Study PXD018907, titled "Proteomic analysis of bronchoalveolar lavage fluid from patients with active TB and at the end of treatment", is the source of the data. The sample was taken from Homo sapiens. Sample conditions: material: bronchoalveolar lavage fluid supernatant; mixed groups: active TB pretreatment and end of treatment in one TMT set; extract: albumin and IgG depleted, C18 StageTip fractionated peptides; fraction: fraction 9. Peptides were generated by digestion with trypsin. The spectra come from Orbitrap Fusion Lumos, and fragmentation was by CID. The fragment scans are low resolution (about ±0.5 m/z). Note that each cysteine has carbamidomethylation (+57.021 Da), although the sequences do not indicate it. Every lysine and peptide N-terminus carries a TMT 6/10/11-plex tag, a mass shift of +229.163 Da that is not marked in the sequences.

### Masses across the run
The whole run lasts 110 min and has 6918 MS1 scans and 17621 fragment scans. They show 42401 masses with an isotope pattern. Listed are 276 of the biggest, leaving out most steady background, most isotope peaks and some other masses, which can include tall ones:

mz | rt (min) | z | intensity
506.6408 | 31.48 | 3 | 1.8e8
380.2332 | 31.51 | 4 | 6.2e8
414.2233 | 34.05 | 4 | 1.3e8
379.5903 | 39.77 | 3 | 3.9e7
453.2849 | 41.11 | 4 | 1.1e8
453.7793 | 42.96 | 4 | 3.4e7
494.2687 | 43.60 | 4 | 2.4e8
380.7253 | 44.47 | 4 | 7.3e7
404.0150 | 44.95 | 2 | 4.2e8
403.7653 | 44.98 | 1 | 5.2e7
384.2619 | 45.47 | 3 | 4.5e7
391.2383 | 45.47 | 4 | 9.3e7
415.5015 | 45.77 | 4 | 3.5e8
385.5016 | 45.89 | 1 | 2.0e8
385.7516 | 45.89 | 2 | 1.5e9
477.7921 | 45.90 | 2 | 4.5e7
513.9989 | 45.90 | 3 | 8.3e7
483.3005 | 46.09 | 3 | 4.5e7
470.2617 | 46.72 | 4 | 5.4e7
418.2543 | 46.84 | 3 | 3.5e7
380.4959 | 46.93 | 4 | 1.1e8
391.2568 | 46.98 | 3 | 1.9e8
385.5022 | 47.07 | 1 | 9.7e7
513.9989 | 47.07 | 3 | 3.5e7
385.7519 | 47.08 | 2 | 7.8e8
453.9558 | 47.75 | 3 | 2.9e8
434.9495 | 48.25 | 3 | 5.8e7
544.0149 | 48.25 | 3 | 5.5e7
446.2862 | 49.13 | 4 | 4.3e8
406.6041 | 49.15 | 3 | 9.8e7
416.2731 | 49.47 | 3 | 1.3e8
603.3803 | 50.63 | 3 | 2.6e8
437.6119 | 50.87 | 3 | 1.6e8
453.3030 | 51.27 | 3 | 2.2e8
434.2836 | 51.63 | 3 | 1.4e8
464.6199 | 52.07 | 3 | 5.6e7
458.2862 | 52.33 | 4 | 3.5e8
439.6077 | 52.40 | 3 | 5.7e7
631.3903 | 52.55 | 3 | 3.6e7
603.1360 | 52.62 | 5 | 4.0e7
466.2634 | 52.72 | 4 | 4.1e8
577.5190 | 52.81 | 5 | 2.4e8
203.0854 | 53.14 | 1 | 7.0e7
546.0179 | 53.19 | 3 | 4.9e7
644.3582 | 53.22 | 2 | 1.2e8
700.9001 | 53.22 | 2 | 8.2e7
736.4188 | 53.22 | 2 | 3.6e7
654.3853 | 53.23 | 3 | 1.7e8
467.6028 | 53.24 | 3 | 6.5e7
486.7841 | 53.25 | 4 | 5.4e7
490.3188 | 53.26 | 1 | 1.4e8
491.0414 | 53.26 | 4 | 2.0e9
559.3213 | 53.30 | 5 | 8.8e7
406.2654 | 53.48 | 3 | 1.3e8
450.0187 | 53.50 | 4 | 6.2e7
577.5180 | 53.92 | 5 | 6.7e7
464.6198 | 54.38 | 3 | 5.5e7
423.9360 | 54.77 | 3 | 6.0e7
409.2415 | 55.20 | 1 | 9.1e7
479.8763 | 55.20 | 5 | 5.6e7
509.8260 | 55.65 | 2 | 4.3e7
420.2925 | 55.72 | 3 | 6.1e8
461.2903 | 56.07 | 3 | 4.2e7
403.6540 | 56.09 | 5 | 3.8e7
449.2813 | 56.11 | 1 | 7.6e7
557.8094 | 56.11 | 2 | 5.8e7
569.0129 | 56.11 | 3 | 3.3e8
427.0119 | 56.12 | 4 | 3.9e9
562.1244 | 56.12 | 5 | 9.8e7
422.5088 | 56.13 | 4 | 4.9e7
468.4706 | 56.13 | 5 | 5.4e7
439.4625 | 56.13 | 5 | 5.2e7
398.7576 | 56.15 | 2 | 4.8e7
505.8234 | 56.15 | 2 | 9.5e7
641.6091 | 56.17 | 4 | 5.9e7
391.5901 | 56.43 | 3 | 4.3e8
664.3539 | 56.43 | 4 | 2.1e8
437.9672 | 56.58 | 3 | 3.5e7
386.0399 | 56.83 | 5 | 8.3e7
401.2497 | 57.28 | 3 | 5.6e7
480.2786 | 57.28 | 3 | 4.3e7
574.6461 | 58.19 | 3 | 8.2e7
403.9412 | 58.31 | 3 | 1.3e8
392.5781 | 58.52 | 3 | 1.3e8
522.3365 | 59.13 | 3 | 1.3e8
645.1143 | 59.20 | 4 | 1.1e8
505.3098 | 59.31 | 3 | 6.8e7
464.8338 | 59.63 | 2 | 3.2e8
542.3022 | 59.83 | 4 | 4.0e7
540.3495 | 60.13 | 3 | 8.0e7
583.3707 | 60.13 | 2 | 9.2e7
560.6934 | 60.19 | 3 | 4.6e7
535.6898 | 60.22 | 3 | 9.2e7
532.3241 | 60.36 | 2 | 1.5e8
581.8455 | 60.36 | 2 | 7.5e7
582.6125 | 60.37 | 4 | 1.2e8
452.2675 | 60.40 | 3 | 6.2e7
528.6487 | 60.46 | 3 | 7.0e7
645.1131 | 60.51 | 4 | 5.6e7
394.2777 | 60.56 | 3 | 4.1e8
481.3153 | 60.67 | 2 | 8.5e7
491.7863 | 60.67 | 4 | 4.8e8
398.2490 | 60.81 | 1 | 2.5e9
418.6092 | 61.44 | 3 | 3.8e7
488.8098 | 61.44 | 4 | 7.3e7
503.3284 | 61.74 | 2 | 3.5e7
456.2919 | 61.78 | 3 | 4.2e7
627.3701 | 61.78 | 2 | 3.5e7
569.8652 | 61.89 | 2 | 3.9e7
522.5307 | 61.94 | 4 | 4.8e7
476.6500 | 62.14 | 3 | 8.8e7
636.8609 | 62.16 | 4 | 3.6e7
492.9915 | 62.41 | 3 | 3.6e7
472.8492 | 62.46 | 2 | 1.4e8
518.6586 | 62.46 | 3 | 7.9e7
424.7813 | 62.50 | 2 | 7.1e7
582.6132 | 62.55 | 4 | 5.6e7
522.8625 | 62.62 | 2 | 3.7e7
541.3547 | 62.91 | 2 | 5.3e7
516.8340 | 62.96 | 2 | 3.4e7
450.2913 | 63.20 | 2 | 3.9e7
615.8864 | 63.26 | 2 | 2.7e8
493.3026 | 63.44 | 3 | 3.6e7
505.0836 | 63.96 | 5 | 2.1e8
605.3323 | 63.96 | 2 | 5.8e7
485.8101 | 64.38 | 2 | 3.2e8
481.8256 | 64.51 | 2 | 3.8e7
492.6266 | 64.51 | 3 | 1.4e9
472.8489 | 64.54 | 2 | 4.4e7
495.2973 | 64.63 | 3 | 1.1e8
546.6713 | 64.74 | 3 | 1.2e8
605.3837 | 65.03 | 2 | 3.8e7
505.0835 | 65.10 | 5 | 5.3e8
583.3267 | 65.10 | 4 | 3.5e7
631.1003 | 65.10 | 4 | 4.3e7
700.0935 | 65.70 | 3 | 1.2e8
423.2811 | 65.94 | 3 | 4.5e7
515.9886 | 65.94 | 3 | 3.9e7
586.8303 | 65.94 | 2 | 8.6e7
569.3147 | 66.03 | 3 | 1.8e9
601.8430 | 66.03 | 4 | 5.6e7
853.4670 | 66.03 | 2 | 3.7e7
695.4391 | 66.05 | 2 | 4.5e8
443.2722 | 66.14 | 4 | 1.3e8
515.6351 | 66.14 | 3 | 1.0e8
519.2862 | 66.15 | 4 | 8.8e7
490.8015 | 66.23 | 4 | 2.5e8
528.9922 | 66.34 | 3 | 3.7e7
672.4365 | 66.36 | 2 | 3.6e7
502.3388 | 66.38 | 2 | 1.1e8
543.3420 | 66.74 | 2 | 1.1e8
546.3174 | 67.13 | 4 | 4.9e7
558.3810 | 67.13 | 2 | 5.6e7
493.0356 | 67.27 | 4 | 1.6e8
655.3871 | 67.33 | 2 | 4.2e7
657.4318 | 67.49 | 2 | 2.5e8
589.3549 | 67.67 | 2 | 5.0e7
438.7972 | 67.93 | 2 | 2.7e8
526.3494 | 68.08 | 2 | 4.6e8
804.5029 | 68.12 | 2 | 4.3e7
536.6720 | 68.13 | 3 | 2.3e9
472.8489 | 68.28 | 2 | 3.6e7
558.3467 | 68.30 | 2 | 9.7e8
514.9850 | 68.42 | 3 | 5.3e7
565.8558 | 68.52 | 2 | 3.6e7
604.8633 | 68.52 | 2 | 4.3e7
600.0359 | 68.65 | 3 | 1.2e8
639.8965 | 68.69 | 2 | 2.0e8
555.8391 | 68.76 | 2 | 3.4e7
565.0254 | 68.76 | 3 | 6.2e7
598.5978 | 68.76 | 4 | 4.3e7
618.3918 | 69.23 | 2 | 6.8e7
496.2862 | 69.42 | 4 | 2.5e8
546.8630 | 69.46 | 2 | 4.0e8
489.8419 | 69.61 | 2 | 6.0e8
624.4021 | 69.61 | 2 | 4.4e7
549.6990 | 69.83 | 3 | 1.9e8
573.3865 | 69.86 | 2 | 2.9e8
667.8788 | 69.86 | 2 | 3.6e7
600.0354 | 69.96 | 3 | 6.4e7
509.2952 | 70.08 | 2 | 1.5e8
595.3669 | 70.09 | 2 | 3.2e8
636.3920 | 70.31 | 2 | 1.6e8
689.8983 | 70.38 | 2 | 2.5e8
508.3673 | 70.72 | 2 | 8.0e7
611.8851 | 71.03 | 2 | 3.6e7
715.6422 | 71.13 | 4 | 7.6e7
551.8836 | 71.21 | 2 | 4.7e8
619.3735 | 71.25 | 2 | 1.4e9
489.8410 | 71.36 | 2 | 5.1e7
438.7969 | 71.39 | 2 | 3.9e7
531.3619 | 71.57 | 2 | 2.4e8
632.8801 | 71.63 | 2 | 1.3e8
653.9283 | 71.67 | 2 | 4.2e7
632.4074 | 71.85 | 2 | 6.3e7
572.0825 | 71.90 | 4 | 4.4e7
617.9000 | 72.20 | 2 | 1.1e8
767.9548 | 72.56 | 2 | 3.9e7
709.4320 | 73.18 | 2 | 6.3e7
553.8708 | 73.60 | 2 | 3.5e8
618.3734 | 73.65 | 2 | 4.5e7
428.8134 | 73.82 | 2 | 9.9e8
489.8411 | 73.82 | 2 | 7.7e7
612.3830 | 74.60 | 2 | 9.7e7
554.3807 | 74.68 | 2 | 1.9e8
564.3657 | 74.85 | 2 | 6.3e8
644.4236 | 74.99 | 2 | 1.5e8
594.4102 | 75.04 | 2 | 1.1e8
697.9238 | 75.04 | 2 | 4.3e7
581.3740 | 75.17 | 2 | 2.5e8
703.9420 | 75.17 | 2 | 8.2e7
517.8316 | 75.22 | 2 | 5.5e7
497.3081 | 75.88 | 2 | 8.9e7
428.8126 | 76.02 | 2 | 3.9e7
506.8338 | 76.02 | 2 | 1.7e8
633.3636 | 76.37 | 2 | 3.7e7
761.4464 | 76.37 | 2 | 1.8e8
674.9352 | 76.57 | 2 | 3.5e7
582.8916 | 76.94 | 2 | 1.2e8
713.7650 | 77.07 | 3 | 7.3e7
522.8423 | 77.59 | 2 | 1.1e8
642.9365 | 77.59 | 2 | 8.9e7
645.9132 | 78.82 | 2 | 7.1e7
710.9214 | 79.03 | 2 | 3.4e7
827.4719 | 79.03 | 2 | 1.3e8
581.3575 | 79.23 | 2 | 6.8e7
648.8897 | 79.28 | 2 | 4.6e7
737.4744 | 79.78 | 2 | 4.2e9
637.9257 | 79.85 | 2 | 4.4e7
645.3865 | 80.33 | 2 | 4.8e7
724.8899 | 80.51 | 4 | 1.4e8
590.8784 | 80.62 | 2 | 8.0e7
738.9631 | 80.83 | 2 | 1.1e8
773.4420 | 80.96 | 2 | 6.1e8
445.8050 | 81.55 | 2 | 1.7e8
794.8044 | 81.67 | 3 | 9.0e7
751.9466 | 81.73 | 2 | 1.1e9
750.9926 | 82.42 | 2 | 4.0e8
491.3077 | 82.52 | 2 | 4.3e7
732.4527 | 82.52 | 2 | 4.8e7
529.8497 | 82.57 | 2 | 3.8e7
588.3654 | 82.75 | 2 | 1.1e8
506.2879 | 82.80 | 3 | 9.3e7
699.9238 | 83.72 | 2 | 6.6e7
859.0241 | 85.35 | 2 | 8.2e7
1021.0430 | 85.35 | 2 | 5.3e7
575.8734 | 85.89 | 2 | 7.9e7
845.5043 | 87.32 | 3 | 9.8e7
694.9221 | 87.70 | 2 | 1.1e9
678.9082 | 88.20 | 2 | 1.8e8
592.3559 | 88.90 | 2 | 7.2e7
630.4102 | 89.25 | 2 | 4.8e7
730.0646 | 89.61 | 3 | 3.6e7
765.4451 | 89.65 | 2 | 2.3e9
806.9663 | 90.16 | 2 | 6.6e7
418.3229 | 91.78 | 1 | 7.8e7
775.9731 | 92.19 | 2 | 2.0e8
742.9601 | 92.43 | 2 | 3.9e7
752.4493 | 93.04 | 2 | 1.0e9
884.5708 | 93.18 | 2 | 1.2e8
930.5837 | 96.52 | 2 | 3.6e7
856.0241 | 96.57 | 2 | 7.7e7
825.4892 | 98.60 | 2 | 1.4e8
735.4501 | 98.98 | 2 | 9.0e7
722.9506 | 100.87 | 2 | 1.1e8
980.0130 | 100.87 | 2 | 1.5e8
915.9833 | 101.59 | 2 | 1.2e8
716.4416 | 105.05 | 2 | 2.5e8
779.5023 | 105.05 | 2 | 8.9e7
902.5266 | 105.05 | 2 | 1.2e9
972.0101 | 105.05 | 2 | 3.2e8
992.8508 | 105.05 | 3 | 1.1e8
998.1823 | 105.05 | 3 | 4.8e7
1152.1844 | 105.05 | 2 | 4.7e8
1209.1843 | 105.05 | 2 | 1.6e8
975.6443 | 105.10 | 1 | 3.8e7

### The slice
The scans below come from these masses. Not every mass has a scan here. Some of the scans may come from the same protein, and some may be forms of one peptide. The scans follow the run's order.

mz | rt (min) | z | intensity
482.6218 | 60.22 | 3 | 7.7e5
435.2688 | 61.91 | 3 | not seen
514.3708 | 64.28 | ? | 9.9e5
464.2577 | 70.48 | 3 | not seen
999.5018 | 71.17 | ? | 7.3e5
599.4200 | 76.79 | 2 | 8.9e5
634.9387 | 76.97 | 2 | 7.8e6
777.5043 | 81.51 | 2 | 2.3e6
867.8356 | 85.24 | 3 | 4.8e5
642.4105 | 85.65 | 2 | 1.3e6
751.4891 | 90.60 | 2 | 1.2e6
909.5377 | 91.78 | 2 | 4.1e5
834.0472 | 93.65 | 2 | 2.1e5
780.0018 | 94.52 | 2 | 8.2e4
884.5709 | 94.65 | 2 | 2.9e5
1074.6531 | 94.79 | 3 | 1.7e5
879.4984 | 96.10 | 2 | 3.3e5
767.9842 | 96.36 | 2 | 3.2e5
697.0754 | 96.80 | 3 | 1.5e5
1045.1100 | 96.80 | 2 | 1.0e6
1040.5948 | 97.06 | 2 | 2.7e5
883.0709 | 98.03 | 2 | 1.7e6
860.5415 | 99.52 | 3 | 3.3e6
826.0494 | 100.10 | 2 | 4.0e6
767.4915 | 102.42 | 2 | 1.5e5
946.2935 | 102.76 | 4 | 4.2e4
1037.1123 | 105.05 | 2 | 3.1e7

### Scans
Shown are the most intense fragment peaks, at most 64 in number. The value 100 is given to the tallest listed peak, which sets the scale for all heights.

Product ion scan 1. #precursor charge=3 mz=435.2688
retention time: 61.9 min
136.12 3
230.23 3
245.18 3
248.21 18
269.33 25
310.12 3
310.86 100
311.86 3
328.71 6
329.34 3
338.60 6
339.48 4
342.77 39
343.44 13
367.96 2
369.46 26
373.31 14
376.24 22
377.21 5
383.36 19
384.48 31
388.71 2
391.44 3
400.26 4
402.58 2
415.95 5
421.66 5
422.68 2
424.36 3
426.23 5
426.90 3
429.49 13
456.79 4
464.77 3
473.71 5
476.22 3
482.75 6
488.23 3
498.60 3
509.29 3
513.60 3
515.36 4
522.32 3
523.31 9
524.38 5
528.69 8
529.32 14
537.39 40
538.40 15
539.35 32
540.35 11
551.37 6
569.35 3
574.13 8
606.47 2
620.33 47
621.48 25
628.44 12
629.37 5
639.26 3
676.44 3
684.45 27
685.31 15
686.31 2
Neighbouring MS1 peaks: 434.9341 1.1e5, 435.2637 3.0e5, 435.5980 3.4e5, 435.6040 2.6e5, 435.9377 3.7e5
Fragment matches: b3++ (269.33); y3++ (310.86); b4++ (342.77); y1 (376.24); y1 isotope (377.21); y4++ (384.48); b2 (400.26); prec-H2O+++ (429.49); b6++ (464.77); y6++ (488.23); a3 (509.29); y2 (523.31); b3 (537.39); b3 isotope (538.40); y3 (620.33); y3 isotope (621.48); b4 (684.45); b4 isotope (685.31)
Suggested sequence: VAHFPFK (99%)
Source protein: Alpha-2-antiplasmin (SERPINF2, P08697)

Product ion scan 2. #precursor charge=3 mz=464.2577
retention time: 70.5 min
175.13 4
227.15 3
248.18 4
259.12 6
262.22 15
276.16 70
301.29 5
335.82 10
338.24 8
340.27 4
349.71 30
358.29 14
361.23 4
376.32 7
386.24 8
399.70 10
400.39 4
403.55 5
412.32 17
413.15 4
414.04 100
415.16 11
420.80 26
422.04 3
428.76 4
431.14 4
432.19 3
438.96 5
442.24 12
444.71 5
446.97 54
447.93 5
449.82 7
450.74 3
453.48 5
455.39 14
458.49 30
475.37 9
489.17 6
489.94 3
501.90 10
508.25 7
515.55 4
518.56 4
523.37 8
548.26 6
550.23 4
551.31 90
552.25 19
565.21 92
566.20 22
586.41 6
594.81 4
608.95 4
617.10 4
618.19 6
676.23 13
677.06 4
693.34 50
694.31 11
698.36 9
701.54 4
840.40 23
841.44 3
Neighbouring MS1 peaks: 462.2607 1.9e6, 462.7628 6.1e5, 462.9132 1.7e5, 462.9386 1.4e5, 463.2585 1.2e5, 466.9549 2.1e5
Fragment matches: y1 (175.13); b3++ (276.16); b1 (301.29); b4++ (349.71); y2 (361.23); a2 (386.24); b5++ (414.04); y6++ (420.80); b6++ (442.24); prec-H2O+++ (458.49); y7++ (489.17); y3 (508.25); a3 (523.37); b3 (551.31); b3 isotope (552.25); y4 (565.21); y4 isotope (566.20); b8++ (608.95); y5-NH3 (676.23); y5-NH3 isotope (677.06); y5 (693.34); y5 isotope (694.31); b4 (698.36); y6 (840.40); y6 isotope (841.44)
Suggested sequence: AIHFQGFWR (99%)
Source protein: Alpha-2-antiplasmin (SERPINF2, P08697)

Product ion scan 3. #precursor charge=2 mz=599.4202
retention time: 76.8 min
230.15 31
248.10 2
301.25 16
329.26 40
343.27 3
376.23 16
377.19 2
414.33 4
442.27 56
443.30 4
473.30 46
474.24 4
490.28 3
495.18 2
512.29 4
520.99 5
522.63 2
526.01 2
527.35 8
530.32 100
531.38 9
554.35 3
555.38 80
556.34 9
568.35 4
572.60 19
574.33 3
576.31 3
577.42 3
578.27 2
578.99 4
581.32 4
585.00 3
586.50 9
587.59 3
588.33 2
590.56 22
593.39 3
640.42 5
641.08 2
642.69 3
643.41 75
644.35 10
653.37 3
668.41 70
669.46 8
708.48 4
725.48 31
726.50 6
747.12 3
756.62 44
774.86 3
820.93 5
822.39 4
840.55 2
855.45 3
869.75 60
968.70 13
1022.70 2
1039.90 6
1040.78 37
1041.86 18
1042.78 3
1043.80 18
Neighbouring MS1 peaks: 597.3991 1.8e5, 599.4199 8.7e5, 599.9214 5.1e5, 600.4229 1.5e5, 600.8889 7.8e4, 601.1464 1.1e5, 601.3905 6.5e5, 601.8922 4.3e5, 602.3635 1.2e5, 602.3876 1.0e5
Fragment matches: a1 (301.25); b1 (329.26); y1 (376.23); y1 isotope (377.19); a2 (414.33); b2 (442.27); b2 isotope (443.30); y2 (473.30); y2 isotope (474.24); y3-H2O (512.29); a3 (527.35); y3 (530.32); y3 isotope (531.38); b3 (555.38); b3 isotope (556.34); prec-H2O++ (590.56); y4 (643.41); y4 isotope (644.35); b4 (668.41); b4 isotope (669.46); b5 (725.48); b5 isotope (726.50); y5 (756.62); y6 (869.75)
Suggested sequence: VLILGPK (99%)
Source protein: BPI fold-containing family B member 1 (BPIFB1, Q8TDL5)

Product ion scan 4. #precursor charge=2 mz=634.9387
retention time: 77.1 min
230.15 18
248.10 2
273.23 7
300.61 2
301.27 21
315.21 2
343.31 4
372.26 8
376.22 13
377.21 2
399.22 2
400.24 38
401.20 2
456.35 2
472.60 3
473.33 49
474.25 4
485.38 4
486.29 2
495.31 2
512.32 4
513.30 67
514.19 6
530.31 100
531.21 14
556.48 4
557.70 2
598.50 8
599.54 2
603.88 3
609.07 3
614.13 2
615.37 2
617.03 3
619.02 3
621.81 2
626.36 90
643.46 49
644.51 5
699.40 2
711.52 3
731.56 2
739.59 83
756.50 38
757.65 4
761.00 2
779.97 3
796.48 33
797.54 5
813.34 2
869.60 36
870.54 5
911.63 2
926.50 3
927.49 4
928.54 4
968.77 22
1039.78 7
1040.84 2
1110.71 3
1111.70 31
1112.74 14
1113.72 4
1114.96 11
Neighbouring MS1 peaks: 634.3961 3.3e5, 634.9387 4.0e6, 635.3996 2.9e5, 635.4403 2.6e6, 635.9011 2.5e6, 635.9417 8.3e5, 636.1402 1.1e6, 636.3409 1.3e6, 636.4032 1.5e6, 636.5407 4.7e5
Against scan 3, this peptide measures about 71.04 Da heavier. Shared peaks include scan 3's y1, y2, y3, y4, y5 and y6. Moved by the same mass: scan 3's b1 to 400.24 (b2 here), b2 to 513.30 (b3 here), b4 to 739.59 (b5 here), b5 to 796.48 (b6 here).
Fragment matches: a1 (273.23); b1 (301.27); a2 (372.26); y1 (376.22); y1 isotope (377.21); b2 (400.24); b2 isotope (401.20); y2 (473.33); y2 isotope (474.25); a3 (485.38); b3-H2O (495.31); y3-H2O (512.32); b3 (513.30); b3 isotope (514.19); y3 (530.31); y3 isotope (531.21); a4 (598.50); y4 (643.46); y4 isotope (644.51); a5 (711.52); b5 (739.59); y5 (756.50); y5 isotope (757.65); b6 (796.48); b6 isotope (797.54); y6 (869.60); y6 isotope (870.54); y7 (968.77)
Suggested sequence: AVLILGPK (99%)
Source protein: BPI fold-containing family B member 1 (BPIFB1, Q8TDL5)

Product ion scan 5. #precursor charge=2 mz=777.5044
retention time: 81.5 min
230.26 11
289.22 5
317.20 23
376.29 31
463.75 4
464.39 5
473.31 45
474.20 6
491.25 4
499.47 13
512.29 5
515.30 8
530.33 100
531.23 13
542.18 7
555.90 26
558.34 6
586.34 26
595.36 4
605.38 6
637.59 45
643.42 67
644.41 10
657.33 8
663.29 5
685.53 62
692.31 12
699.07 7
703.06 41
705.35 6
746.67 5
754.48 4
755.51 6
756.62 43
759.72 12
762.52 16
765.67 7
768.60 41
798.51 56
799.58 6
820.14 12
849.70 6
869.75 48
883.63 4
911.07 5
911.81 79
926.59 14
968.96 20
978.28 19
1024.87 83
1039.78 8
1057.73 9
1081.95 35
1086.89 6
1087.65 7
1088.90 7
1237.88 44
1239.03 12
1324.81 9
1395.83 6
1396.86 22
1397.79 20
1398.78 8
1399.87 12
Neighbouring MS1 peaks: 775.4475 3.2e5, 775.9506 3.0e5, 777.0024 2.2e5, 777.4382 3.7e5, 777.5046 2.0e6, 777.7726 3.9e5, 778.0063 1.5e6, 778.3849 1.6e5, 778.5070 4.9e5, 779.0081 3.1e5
Compared with scan 4, the neutral mass is about 285.13 Da heavier. Recurring here: scan 4's y1, y2, y3, y4, y5, y6 and y7. Shifted by that mass: that scan's b1 to 586.34 (b4 here), b2 to 685.53 (b5 here), b3 to 798.51 (b6 here), b5 to 1024.87 (b8 here), b6 to 1081.95 (b9 here).
Fragment matches: a1 (289.22); b1 (317.20); y1 (376.29); y2 (473.31); y2 isotope (474.20); b3 (515.30); y3 (530.33); y3 isotope (531.23); a4 (558.34); b4 (586.34); y4 (643.42); y4 isotope (644.41); b5 (685.53); y5 (756.62); prec-H2O++ (768.60); b6 (798.51); b6 isotope (799.58); y6 (869.75); a7 (883.63); b7 (911.81); y7 (968.96); b8 (1024.87); y8 (1039.78); b9 (1081.95); y10 (1237.88); y10 isotope (1239.03)
Suggested sequence: SPTAVLILGPK (99%)
Source protein: BPI fold-containing family B member 1 (BPIFB1, Q8TDL5)

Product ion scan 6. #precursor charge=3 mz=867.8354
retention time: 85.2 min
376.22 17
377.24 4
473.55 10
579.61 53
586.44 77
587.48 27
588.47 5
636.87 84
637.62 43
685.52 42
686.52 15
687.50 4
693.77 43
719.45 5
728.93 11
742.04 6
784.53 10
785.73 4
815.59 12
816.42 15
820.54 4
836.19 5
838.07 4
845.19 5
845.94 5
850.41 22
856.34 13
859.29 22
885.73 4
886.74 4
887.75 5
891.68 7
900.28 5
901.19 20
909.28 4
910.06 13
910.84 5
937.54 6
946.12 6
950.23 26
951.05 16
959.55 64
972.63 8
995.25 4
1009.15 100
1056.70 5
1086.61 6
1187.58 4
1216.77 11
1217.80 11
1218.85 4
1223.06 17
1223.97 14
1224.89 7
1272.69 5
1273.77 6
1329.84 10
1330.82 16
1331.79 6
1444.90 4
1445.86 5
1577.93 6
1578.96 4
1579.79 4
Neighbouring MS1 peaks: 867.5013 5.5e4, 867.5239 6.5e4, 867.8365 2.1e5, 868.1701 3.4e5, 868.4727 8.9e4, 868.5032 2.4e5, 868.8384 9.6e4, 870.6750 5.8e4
Fragment matches: y1 (376.22); y1 isotope (377.24); b4++ (473.55); b6++ (579.61); y3 (586.44); y3 isotope (587.48); b7++ (636.87); y4 (685.52); y4 isotope (686.52); b8++ (693.77); b9++ (742.04); y5 (784.53); b10++ (815.59); b11-NH3++ or b11-H2O++ (850.41); b11++ (859.29); y6 (885.73); b13-H2O++ (950.23); y7 (972.63); y9 (1216.77); b7 (1272.69); y10 (1329.84); y11 (1444.90)
Suggested sequence: TCPKPDDLPFSTVVPLK (99%)
Source protein: Beta-2-glycoprotein 1 (APOH, P02749)

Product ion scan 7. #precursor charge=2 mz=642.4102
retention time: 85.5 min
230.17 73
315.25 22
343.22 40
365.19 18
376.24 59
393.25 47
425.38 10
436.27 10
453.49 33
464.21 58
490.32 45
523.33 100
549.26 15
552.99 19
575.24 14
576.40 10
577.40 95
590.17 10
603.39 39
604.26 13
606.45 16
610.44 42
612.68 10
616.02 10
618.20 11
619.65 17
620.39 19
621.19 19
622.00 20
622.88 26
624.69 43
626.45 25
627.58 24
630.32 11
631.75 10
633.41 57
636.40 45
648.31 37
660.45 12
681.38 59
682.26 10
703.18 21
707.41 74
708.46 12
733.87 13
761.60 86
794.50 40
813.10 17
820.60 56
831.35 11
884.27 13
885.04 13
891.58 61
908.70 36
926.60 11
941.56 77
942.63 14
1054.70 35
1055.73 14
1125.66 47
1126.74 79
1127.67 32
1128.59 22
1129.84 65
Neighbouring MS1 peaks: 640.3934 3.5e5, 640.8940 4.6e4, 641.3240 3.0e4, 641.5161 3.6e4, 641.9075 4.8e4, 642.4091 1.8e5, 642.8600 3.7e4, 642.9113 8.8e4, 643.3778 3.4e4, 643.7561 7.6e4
Fragment matches: a1 (365.19); y1 (376.24); b1 (393.25); a2 (436.27); b2 (464.21); y2 (523.33); a3 (549.26); b3 (577.40); a4 (620.39); b4-H2O (630.32); prec-H2O++ (633.41); y3 (636.40); b4 (648.31); y4 (707.41); y4 isotope (708.46); b5 (761.60); y5 (820.60); y6 (891.58)
Suggested sequence: YALAIFK (99%)
Source protein: TBC1 domain family member 2A (TBC1D2, Q9BYX2)

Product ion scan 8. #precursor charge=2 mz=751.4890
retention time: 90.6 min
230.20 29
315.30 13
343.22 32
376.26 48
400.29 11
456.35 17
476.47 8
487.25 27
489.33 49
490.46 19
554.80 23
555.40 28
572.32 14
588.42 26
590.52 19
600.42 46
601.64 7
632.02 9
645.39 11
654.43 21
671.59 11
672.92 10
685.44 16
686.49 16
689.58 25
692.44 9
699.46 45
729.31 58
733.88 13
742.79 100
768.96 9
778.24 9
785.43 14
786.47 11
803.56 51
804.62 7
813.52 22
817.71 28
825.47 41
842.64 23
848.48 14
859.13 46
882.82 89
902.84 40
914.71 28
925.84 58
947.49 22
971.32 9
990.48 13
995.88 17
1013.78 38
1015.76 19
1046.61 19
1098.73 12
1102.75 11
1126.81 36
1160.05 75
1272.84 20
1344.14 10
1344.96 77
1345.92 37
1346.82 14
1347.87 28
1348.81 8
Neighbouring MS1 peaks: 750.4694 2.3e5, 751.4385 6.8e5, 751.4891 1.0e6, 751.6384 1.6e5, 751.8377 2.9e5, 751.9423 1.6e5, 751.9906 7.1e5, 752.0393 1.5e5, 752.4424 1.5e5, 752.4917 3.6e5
Fragment matches: a1 (315.30); b1 (343.22); y1 (376.26); b2 (400.29); b3 (487.25); y2 (489.33); y2 isotope (490.46); a4 (572.32); y3 (588.42); b4 (600.42); y4-H2O or a5 (671.59); y4 (689.58); b5 (699.46); prec-H2O++ (742.79); y5 (803.56); y5 isotope (804.62); b6 (813.52); y6 (902.84); b7 (914.71); b8 (1013.78); y7 (1015.76); y8 (1102.75); b9 (1126.81); y9 (1160.05)
Suggested sequence: LGSLVNTVLK (99%)
Source protein: BPI fold-containing family B member 1 (BPIFB1, Q8TDL5)

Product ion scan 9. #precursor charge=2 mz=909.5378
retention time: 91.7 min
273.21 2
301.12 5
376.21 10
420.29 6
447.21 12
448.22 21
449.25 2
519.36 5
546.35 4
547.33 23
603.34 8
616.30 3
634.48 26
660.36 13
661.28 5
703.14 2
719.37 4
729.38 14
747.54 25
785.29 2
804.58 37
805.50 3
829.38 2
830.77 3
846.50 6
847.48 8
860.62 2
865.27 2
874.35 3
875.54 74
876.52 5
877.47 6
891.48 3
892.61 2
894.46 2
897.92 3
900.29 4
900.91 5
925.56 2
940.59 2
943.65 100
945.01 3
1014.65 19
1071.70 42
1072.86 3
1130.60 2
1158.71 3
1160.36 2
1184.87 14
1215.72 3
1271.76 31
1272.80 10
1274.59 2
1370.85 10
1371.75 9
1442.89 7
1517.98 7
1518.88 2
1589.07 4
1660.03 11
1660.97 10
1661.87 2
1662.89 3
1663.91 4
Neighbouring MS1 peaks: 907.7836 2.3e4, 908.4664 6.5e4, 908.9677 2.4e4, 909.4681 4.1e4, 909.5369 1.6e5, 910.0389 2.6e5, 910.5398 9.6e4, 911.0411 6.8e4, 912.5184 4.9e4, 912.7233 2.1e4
Fragment matches: a1 (273.21); b1 (301.12); y1 (376.21); a2 (420.29); y2 (447.21); b2 (448.22); b2 isotope (449.25); a3 (519.36); y3 (546.35); b3 (547.33); y4 (603.34); b4-H2O (616.30); b4 (634.48); y5 (660.36); y5 isotope (661.28); b5-H2O (729.38); b5 (747.54); b6 (804.58); b6 isotope (805.50); y6 (846.50); a7 (847.48); b7 (875.54); b7 isotope (876.52); y7-H2O (925.56); y7 (943.65); y8 (1014.65); y9 (1071.70); y9 isotope (1072.86); b9 (1158.71); y10 (1184.87); b10 (1215.72); y11 (1271.76); b11 (1272.80); y12 (1370.85); b13 (1442.89); y13 (1517.98); y13 isotope (1518.88)
Suggested sequence: AFVSLGAPWGGVAK (99%)
Source protein: Lysosomal phospholipase A and acyltransferase (PLA2G15, Q8NCC3)

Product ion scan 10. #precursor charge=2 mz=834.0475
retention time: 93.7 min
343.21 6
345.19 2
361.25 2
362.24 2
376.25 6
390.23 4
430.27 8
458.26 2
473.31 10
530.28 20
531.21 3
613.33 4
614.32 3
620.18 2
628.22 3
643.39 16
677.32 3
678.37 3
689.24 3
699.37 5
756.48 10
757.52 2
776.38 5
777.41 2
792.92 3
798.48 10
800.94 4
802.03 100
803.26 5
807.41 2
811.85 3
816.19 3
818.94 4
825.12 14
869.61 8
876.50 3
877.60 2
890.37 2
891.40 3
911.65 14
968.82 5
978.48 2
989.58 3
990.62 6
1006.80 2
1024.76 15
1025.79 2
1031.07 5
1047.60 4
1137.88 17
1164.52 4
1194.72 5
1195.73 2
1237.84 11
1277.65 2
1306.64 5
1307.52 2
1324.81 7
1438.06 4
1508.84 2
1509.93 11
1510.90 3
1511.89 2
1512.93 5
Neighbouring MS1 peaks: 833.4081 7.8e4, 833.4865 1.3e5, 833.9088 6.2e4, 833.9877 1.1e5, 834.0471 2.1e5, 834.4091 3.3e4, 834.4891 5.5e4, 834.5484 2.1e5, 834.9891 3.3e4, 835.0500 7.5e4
Relative to scan 5, this peptide measures about 113.09 Da heavier. Shared peaks include that scan's y1, y2, y3, y4, y5, y6 and y10. Shifted by that mass: that scan's b1 to 430.27 (b2 here), b3 to 628.22 (b4 here), b4 to 699.37 (b5 here), b5 to 798.48 (b6 here), b6 to 911.65 (b7 here).
Fragment matches: b1 (343.21); y1 (376.25); b2 (430.27); y2 (473.31); y3 (530.28); y3 isotope (531.21); b4 (628.22); y4 (643.39); b5 (699.37); y5 (756.48); y5 isotope (757.52); b6 (798.48); prec-H2O++ (825.12); y6 (869.61); b7 (911.65); b8 (1024.76); b8 isotope (1025.79); b9 (1137.88); b10 (1194.72); b10 isotope (1195.73); y10 (1237.84); y11 (1324.81)
Suggested sequence: LSPTAVLILGPK (99%)
Source protein: BPI fold-containing family B member 1 (BPIFB1, Q8TDL5)

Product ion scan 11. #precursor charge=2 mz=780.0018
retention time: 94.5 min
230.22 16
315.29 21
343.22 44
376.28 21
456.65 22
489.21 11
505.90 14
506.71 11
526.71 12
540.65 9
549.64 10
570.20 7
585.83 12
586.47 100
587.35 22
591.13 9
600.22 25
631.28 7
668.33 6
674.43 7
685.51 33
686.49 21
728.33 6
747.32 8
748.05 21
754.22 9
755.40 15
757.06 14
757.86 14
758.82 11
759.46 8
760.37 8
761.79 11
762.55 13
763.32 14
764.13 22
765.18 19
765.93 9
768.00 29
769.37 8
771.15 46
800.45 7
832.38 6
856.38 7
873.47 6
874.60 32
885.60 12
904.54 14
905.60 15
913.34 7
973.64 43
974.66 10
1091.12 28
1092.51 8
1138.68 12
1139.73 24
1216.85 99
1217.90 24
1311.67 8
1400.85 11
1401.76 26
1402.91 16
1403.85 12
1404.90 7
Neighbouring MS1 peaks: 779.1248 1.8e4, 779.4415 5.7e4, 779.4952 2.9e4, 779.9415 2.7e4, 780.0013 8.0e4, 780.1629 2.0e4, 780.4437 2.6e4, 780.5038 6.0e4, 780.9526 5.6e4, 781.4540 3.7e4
Relative to scan 6, the neutral mass is about 1042.50 Da lighter. The peaks in common include scan 6's y1, y3, y4, y6 and y9.
Fragment matches: a1 (315.29); b1 (343.22); y1 (376.28); y3 (586.47); b4 (674.43); y4 (685.51); prec-H2O++ (771.15); b6 (874.60); y6 (885.60); b7 (973.64); b7 isotope (974.66); y9 (1216.85); y9 isotope (1217.90)
Suggested sequence: LPFSTVVPLK (99%)
Source protein: Beta-2-glycoprotein 1 (APOH, P02749)

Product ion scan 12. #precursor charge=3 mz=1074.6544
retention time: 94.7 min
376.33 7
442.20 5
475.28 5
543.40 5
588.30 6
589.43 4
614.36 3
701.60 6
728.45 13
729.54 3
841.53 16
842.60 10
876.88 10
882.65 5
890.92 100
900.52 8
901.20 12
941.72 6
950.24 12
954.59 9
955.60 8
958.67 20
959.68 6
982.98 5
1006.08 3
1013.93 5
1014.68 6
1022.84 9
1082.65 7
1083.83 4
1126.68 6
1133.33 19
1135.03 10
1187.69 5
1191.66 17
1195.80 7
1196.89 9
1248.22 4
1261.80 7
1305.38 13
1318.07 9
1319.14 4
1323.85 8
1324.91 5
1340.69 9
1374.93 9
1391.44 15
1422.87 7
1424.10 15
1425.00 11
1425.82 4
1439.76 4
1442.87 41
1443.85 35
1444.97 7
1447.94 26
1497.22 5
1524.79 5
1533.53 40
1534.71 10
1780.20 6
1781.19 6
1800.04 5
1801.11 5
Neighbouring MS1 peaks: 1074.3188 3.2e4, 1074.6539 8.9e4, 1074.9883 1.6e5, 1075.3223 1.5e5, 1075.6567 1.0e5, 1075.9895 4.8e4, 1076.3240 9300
Fragment matches: y1 (376.33); b2 (442.20); y2 (475.28); b3 (543.40); y3 (588.30); b4 (614.36); y4 (701.60); b5 (728.45); b5 isotope (729.54); b6 (841.53); b6 isotope (842.60); b12++ (890.92); y12++ (900.52); y13++ (950.24); b7 (954.59); y6 (958.67); y6 isotope (959.68); b8 (1082.65); b8 isotope (1083.83); y16++ (1135.03); y8 (1187.69); y17++ (1191.66); b9 (1195.80); b18++ (1196.89); y18++ (1248.22); b20++ (1318.07); b10 (1323.85); b10 isotope (1324.91); y20++ (1340.69); b11 (1422.87); b22++ (1424.10); y11 (1442.87); y11 isotope (1443.85); b12 (1780.20); b12 isotope (1781.19); y12 (1800.04); y12 isotope (1801.11)
Suggested sequence: VITANILQLQVKPSANDQELLVK (99%)
Source protein: BPI fold-containing family B member 1 (BPIFB1, Q8TDL5)

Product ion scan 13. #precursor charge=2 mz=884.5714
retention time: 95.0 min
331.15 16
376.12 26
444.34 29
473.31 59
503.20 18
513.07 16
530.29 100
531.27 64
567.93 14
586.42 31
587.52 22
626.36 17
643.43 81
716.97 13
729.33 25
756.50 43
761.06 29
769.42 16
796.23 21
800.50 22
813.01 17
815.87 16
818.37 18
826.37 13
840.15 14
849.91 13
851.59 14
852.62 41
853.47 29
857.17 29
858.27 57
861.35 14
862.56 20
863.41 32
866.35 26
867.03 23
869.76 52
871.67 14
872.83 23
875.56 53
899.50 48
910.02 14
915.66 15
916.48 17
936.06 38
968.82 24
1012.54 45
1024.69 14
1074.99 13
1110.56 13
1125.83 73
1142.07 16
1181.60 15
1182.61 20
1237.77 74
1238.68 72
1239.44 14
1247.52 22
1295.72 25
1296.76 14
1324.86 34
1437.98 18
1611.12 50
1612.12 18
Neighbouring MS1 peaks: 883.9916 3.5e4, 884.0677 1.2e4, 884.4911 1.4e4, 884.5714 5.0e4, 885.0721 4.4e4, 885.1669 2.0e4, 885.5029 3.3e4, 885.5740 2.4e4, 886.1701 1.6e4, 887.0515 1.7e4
Relative to scan 10, the neutral mass is about 101.05 Da heavier. Recurring here: that scan's y1, y2, y3, y4, y5, y6, y10 and y11. Shifted by that mass: scan 10's b1 to 444.34 (b2 here), b4 to 729.33 (b5 here), b5 to 800.50 (b6 here), b6 to 899.50 (b7 here), b7 to 1012.54 (b8 here).
Fragment matches: b1 (331.15); y1 (376.12); b2 (444.34); y2 (473.31); a3 (503.20); y3 (530.29); y4-NH3 (626.36); y4 (643.43); b5 (729.33); y5 (756.50); b6 (800.50); y6-H2O (851.59); y6 (869.76); prec-H2O++ (875.56); b7 (899.50); b8 (1012.54); y10 (1237.77); b11 (1295.72); b11 isotope (1296.76); y11 (1324.86); y12 (1437.98)
Suggested sequence: TLSPTAVLILGPK (99%)
Source protein: BPI fold-containing family B member 1 (BPIFB1, Q8TDL5)

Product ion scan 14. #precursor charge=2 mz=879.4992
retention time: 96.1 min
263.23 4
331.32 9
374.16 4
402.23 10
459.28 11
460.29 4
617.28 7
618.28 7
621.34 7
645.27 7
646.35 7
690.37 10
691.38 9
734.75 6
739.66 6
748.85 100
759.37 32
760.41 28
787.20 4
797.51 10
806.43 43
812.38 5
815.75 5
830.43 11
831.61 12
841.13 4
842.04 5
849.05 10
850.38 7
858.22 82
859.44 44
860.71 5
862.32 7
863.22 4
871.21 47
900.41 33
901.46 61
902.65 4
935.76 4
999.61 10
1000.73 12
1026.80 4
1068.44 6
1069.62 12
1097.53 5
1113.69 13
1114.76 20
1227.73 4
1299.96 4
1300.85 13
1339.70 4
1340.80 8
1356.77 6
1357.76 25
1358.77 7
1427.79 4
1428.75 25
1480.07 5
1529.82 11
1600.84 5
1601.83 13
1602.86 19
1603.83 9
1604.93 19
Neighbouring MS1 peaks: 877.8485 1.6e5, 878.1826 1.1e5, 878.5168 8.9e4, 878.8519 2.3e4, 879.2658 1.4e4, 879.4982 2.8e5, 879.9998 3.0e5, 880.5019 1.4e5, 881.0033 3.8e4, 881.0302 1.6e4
Fragment matches: y2 (263.23); b1 (331.32); a2 (374.16); b2 (402.23); b3 (459.28); b3 isotope (460.29); a4 (617.28); b4 (645.27); y6 (690.37); b12++ (748.85); b5 (759.37); a6 (830.43); y8 (900.41); y9 (999.61); b8 (1068.44); a9 (1097.53); y10 (1113.69); y12 (1356.77); y13 (1427.79)
Suggested sequence: TAGWNVPIGTLRPF (99%)
Source protein: Lactotransferrin (LTF, P02788)

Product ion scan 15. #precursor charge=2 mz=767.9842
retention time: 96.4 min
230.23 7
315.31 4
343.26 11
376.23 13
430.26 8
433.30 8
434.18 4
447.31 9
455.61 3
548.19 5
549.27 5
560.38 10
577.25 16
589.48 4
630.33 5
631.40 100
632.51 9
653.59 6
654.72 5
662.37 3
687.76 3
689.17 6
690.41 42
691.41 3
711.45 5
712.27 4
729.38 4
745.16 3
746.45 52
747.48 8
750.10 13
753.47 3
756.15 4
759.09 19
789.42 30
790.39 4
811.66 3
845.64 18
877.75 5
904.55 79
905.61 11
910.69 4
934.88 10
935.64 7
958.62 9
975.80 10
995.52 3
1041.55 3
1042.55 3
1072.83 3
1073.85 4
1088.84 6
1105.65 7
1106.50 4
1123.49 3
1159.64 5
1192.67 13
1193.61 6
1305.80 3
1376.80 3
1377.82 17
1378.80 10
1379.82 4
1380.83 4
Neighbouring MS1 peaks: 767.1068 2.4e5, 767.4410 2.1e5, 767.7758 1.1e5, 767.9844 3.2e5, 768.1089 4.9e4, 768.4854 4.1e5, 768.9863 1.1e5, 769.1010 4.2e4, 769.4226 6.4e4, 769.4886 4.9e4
Fragment matches: a1 (315.31); b1 (343.26); y1 (376.23); y2 (447.31); a3 (549.27); y3 (560.38); b3 (577.25); y4 (631.40); y4 isotope (632.51); a4 (662.37); b4 (690.41); b4 isotope (691.41); y5-NH3 (729.38); y5 (746.45); y5 isotope (747.48); prec-H2O++ (759.09); b5 (789.42); b5 isotope (790.39); y6 (845.64); b6 (904.55); b6 isotope (905.61); y7 (958.62); y8 (1105.65); y8 isotope (1106.50); b9 (1159.64); y9 (1192.67); y9 isotope (1193.61)
Suggested sequence: LSFLVN[Deamidated]ALAK (99%)
Source protein: BPI fold-containing family B member 1 (BPIFB1, Q8TDL5)

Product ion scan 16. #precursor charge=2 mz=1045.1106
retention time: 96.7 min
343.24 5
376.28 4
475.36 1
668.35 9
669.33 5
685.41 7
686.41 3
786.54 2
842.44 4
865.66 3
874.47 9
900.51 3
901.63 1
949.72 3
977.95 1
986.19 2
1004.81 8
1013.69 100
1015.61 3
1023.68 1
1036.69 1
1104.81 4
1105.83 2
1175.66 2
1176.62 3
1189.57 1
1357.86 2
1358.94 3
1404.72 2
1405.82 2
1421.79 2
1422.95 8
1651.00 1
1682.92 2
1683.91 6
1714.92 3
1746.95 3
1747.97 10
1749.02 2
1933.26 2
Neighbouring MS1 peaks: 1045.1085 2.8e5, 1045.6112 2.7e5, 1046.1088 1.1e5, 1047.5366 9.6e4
Fragment matches: b1 (343.24); y1 (376.28); y2 (475.36); b4 (668.35); b4 isotope (669.33); y4 (685.41); y4 isotope (686.41); y5 (786.54); y14++ (874.47); y6 (900.51); y6 isotope (901.63); y8 (1104.81); y8 isotope (1105.83); y9 (1175.66); b9 (1189.57); y11 (1421.79); y14 (1746.95)
Suggested sequence: IPLDM[Oxidation]VAGFNTPLVK (99%)
Source protein: BPI fold-containing family B member 1 (BPIFB1, Q8TDL5)

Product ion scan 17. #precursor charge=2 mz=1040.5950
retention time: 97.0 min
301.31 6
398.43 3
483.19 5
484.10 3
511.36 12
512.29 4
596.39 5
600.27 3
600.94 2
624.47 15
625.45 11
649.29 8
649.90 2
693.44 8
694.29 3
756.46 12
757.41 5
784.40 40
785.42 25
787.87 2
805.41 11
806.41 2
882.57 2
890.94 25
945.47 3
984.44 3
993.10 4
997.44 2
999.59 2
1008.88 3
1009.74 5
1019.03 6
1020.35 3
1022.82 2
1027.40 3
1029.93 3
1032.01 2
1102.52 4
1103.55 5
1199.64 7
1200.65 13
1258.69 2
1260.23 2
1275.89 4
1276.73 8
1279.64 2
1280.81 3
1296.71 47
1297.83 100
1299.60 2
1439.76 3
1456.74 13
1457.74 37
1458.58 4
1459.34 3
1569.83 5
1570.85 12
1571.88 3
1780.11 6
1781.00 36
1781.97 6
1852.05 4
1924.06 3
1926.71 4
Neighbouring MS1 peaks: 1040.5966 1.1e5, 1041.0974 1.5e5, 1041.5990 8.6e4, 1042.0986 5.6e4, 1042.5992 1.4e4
Fragment matches: b1 (301.31); a3 (483.19); b3 (511.36); b3 isotope (512.29); a4 (596.39); y11++ (600.27); b4 (624.47); a5 (756.46); b5 (784.40); y7 (805.41); y7 isotope (806.41); y16++ (890.94); y10 (1102.52); y11 (1199.64); b10-NH3 (1258.69); y12-NH3 (1279.64); y12 (1296.71); y13-NH3 (1439.76); y13 (1456.74); y14 (1569.83); y16 (1780.11)
Suggested sequence: APIICPPPSIPTFATLR (99%)
Source protein: Beta-2-glycoprotein 1 (APOH, P02749)

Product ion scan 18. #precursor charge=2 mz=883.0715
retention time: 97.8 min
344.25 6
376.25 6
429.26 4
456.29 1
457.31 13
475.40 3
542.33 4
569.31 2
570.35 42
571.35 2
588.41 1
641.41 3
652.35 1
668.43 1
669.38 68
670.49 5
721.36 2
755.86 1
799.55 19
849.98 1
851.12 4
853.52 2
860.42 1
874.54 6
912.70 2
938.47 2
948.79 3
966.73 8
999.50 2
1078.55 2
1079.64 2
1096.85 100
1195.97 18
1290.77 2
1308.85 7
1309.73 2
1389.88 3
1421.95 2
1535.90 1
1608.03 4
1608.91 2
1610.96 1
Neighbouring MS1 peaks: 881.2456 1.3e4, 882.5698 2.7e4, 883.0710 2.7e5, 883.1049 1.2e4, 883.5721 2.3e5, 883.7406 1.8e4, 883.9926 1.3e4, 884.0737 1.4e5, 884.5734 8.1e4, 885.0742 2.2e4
Fragment matches: b1 (344.25); y1 (376.25); a2 (429.26); b2 (457.31); y2 (475.40); a3 (542.33); b3 (570.35); y3 (588.41); a4 (641.41); b4 (669.38); b4 isotope (670.49); y5 (799.55); b6 (853.52); b7-H2O (948.79); b7 (966.73); y8 (1096.85); y9 (1195.97); y10 (1308.85); y10 isotope (1309.73); b11 (1389.88); y11 (1421.95)
Suggested sequence: NLLVPSLPNLVK (99%)
Source protein: BPI fold-containing family B member 1 (BPIFB1, Q8TDL5)

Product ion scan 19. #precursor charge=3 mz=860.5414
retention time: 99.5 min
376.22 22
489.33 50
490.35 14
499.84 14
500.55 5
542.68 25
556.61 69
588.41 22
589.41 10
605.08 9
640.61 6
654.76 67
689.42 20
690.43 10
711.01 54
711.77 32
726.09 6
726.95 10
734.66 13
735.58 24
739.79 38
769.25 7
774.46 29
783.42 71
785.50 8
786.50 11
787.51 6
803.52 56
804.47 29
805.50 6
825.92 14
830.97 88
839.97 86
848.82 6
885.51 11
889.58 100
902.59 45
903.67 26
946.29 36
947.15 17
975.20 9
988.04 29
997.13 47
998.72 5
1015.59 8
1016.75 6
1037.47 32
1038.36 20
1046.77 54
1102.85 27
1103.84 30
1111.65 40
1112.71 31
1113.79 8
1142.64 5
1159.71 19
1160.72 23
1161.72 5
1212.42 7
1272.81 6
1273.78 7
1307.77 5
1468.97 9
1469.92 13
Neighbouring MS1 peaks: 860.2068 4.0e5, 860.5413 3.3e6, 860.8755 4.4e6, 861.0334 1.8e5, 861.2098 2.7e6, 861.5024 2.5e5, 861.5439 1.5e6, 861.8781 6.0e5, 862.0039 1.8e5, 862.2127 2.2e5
Compared with scan 8, this peptide measures about 1077.64 Da heavier. Shared peaks include scan 8's y1, y2, y3, y4, y5, y6, y7 and y9.
Fragment matches: y1 (376.22); y2 (489.33); y2 isotope (490.35); b6++ (499.84); b7++ (556.61); y3 (588.41); y3 isotope (589.41); b8++ (605.08); b9++ (654.76); y4 (689.42); y4 isotope (690.43); b10++ (711.01); y12-H2O++ (726.09); b11++ (739.79); b12-NH3++ or b12-H2O++ (774.46); b12++ (783.42); y5-NH3 (786.50); y5-NH3 isotope (787.51); y5 (803.52); y5 isotope (804.47); b13++ (839.97); y15++ (848.82); y6-NH3 (885.51); y6 (902.59); y6 isotope (903.67); b15++ (946.29); b16-NH3++ or b16-H2O++ (988.04); y7 (1015.59); y7 isotope (1016.75); b18++ or y8 (1102.85); b7 (1111.65); b7 isotope (1112.71); y9-NH3 (1142.64); y9 (1159.71); y10 (1272.81); b9 (1307.77); y12 (1468.97)
Suggested sequence: EKPAGGIPVLGSLVNTVLK (99%)
Source protein: BPI fold-containing family B member 1 (BPIFB1, Q8TDL5)

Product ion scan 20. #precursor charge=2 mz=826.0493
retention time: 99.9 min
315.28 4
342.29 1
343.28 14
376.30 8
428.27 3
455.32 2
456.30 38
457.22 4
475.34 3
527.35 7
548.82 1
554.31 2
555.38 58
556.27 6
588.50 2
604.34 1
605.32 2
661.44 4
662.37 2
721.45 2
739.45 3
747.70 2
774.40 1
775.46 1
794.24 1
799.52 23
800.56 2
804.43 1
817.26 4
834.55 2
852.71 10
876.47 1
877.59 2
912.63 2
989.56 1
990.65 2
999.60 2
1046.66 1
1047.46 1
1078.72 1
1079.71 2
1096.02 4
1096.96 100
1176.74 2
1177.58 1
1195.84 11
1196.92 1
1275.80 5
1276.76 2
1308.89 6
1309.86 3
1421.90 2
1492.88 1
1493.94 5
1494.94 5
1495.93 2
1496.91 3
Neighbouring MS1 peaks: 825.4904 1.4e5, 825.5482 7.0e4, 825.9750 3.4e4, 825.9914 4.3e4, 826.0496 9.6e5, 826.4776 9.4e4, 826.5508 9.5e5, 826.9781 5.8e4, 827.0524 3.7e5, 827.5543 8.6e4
Compared with scan 18, this peptide measures about 114.04 Da lighter. The peaks in common include scan 18's y1, y2, y5, y9 and y10. Shifted by that mass: that scan's b2 to 343.28 (b1 here), b3 to 456.30 (b2 here), b4 to 555.38 (b3 here), b6 to 739.45 (b5 here), b7 to 852.71 (b6 here).
Fragment matches: a1 (315.28); b1 (343.28); y1 (376.30); a2 (428.27); b2 (456.30); b2 isotope (457.22); y2 (475.34); a3 (527.35); b3 (555.38); b3 isotope (556.27); b5-H2O (721.45); b5 (739.45); y5 (799.52); y5 isotope (800.56); prec-H2O++ (817.26); b6-H2O (834.55); b6 (852.71); y6 (912.63); y8-NH3 (1079.71); b9 (1176.74); b9 isotope (1177.58); y9 (1195.84); y9 isotope (1196.92); b10 (1275.80); b10 isotope (1276.76); y10 (1308.89); y10 isotope (1309.86)
Suggested sequence: LLVPSLPNLVK (99%)
Source protein: BPI fold-containing family B member 1 (BPIFB1, Q8TDL5)

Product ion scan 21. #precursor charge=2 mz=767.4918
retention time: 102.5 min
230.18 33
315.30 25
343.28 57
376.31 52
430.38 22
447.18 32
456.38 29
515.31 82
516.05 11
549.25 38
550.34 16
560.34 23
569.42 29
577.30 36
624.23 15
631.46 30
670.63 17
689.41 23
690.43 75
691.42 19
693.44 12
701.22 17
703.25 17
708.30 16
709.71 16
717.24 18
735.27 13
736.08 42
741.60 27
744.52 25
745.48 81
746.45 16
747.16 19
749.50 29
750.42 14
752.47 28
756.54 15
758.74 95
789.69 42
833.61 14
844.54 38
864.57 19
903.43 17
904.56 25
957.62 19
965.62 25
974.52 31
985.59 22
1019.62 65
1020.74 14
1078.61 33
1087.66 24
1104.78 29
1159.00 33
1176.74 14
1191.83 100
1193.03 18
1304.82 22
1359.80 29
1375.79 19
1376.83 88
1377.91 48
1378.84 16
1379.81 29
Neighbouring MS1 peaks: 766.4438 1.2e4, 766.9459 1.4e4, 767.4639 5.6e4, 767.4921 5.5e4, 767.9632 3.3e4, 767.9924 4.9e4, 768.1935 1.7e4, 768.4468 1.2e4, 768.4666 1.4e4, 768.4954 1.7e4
Against scan 15, the neutral mass is about 0.98 Da lighter. Shared peaks include scan 15's b1, b3, b4, b5, y1, y2, y3 and y4.
Fragment matches: a1 (315.30); b1 (343.28); y1 (376.31); b2 (430.38); y2 (447.18); a3 (549.25); y3 (560.34); b3 (577.30); y4 (631.46); b4 (690.43); b4 isotope (691.42); y5 (745.48); y5 isotope (746.45); prec-H2O++ (758.74); b5 (789.69); y6 (844.54); b6 (903.43); y7 (957.62); b7 (974.52); b8 (1087.66); y8 (1104.78); y9 (1191.83)
Suggested sequence: LSFLVNALAK (99%)
Source protein: BPI fold-containing family B member 1 (BPIFB1, Q8TDL5)

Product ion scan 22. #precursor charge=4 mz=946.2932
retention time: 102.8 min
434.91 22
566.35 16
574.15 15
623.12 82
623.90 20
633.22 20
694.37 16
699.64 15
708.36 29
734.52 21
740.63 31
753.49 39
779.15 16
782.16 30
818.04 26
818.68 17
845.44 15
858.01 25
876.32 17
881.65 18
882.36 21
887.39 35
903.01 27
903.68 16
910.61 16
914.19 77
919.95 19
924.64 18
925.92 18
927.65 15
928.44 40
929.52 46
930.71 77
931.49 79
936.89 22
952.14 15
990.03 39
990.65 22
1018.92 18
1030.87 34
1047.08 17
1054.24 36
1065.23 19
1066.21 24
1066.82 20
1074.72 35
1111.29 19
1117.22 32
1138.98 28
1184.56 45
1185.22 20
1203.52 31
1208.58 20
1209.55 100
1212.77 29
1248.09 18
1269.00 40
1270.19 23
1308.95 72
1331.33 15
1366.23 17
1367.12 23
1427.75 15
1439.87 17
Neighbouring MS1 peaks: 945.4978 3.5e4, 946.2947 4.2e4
Fragment matches: y5 (734.52); b9++ (753.49); y11++ (782.16); b10++ (818.04); y13++ (903.01); y7 (930.71); b13++ (990.03); y22+++ (1047.08); b14++ (1054.24); y16++ (1074.72); y24+++ (1117.22); b16++ (1184.56); b17++ (1212.77); b18++ (1248.09); y19++ (1269.00)
Suggested sequence: GFPIKEDFLEQSEQLFGAKPVSLTGK (99%)
Source protein: Alpha-2-antiplasmin (SERPINF2, P08697)

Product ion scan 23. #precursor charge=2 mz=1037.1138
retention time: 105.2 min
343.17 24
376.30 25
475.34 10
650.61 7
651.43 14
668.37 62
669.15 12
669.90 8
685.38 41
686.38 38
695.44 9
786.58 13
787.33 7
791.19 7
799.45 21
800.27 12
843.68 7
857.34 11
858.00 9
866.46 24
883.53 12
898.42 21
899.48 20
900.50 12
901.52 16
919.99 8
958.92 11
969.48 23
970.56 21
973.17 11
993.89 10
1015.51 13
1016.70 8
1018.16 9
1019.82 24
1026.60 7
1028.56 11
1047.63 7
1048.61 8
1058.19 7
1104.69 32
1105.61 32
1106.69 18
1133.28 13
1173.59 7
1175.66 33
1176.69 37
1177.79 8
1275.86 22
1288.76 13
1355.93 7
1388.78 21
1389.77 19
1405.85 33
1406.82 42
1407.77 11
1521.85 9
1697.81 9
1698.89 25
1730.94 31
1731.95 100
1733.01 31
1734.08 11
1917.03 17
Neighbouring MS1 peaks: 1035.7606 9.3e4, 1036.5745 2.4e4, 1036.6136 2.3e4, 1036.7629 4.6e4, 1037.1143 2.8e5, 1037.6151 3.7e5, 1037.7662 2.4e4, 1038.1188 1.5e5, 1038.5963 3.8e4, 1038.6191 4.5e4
Compared with scan 16, this peptide measures about 15.99 Da lighter. The peaks in common include scan 16's b1, b4, y1, y2, y4, y5, y8 and y9. Moved by the same mass, divided by the ion's charge: scan 16's b9 to 1173.59, y11 to 1405.85, y14 to 1730.94, y14++ to 866.46.
Fragment matches: b1 (343.17); y1 (376.30); y2 (475.34); b4-H2O (650.61); b4 (668.37); y4 (685.38); y5 (786.58); b5 (799.45); b5 isotope (800.27); y14++ (866.46); y6-NH3 (883.53); b6 (898.42); b7 (969.48); b8 (1026.60); y7 (1047.63); y8 (1104.69); b9 (1173.59); y9 (1175.66); b11 (1388.78); b11 isotope (1389.77); y11 (1405.85); b14 (1697.81); y14 (1730.94)
Suggested sequence: IPLDMVAGFNTPLVK (99%)
Source protein: BPI fold-containing family B member 1 (BPIFB1, Q8TDL5)

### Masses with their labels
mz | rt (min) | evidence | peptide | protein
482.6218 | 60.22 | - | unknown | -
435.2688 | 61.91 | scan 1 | VAHFPFK | SERPINF2
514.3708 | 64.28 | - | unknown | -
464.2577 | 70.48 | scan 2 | AIHFQGFWR | SERPINF2
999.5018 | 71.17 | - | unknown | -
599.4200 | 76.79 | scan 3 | VLILGPK | BPIFB1
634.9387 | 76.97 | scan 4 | AVLILGPK | BPIFB1
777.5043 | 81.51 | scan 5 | SPTAVLILGPK | BPIFB1
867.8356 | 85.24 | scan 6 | TCPKPDDLPFSTVVPLK | APOH
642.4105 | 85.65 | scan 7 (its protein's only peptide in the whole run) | YALAIFK | TBC1D2 (rests on one peptide)
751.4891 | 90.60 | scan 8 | LGSLVNTVLK | BPIFB1
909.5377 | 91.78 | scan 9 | AFVSLGAPWGGVAK | PLA2G15
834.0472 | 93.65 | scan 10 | LSPTAVLILGPK | BPIFB1
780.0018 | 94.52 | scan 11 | LPFSTVVPLK | APOH
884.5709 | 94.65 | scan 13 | TLSPTAVLILGPK | BPIFB1
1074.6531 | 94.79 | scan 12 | VITANILQLQVKPSANDQELLVK | BPIFB1
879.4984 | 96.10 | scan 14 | TAGWNVPIGTLRPF | LTF
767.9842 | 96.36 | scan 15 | LSFLVN[Deamidated]ALAK | BPIFB1
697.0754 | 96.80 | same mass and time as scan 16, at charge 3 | IPLDM[Oxidation]VAGFNTPLVK | BPIFB1
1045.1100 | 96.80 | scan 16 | IPLDM[Oxidation]VAGFNTPLVK | BPIFB1
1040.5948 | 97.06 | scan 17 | APIICPPPSIPTFATLR | APOH
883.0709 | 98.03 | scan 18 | NLLVPSLPNLVK | BPIFB1
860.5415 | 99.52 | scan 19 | EKPAGGIPVLGSLVNTVLK | BPIFB1
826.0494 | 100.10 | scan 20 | LLVPSLPNLVK | BPIFB1
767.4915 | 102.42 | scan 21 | LSFLVNALAK | BPIFB1
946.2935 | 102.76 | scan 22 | GFPIKEDFLEQSEQLFGAKPVSLTGK | SERPINF2
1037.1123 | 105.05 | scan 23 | IPLDMVAGFNTPLVK | BPIFB1

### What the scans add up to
- Scans 1, 2 and 22: 3 peptides of Alpha-2-antiplasmin (SERPINF2, P08697). These scans cover residues 171-196, 234-242 and 287-293 of its 491 residues.
- Scans 3, 4, 5, 8, 10, 12, 13, 15, 16, 18, 19, 20, 21 and 23: 12 peptides of BPI fold-containing family B member 1 (BPIFB1, Q8TDL5). These scans cover residues 22-34, 64-82, 89-126, 173-182 and 186-197 of its 484 residues.
- Scans 6, 11 and 17: 3 peptides of Beta-2-glycoprotein 1 (APOH, P02749). These scans cover residues 22-38 and 138-154 of its 345 residues.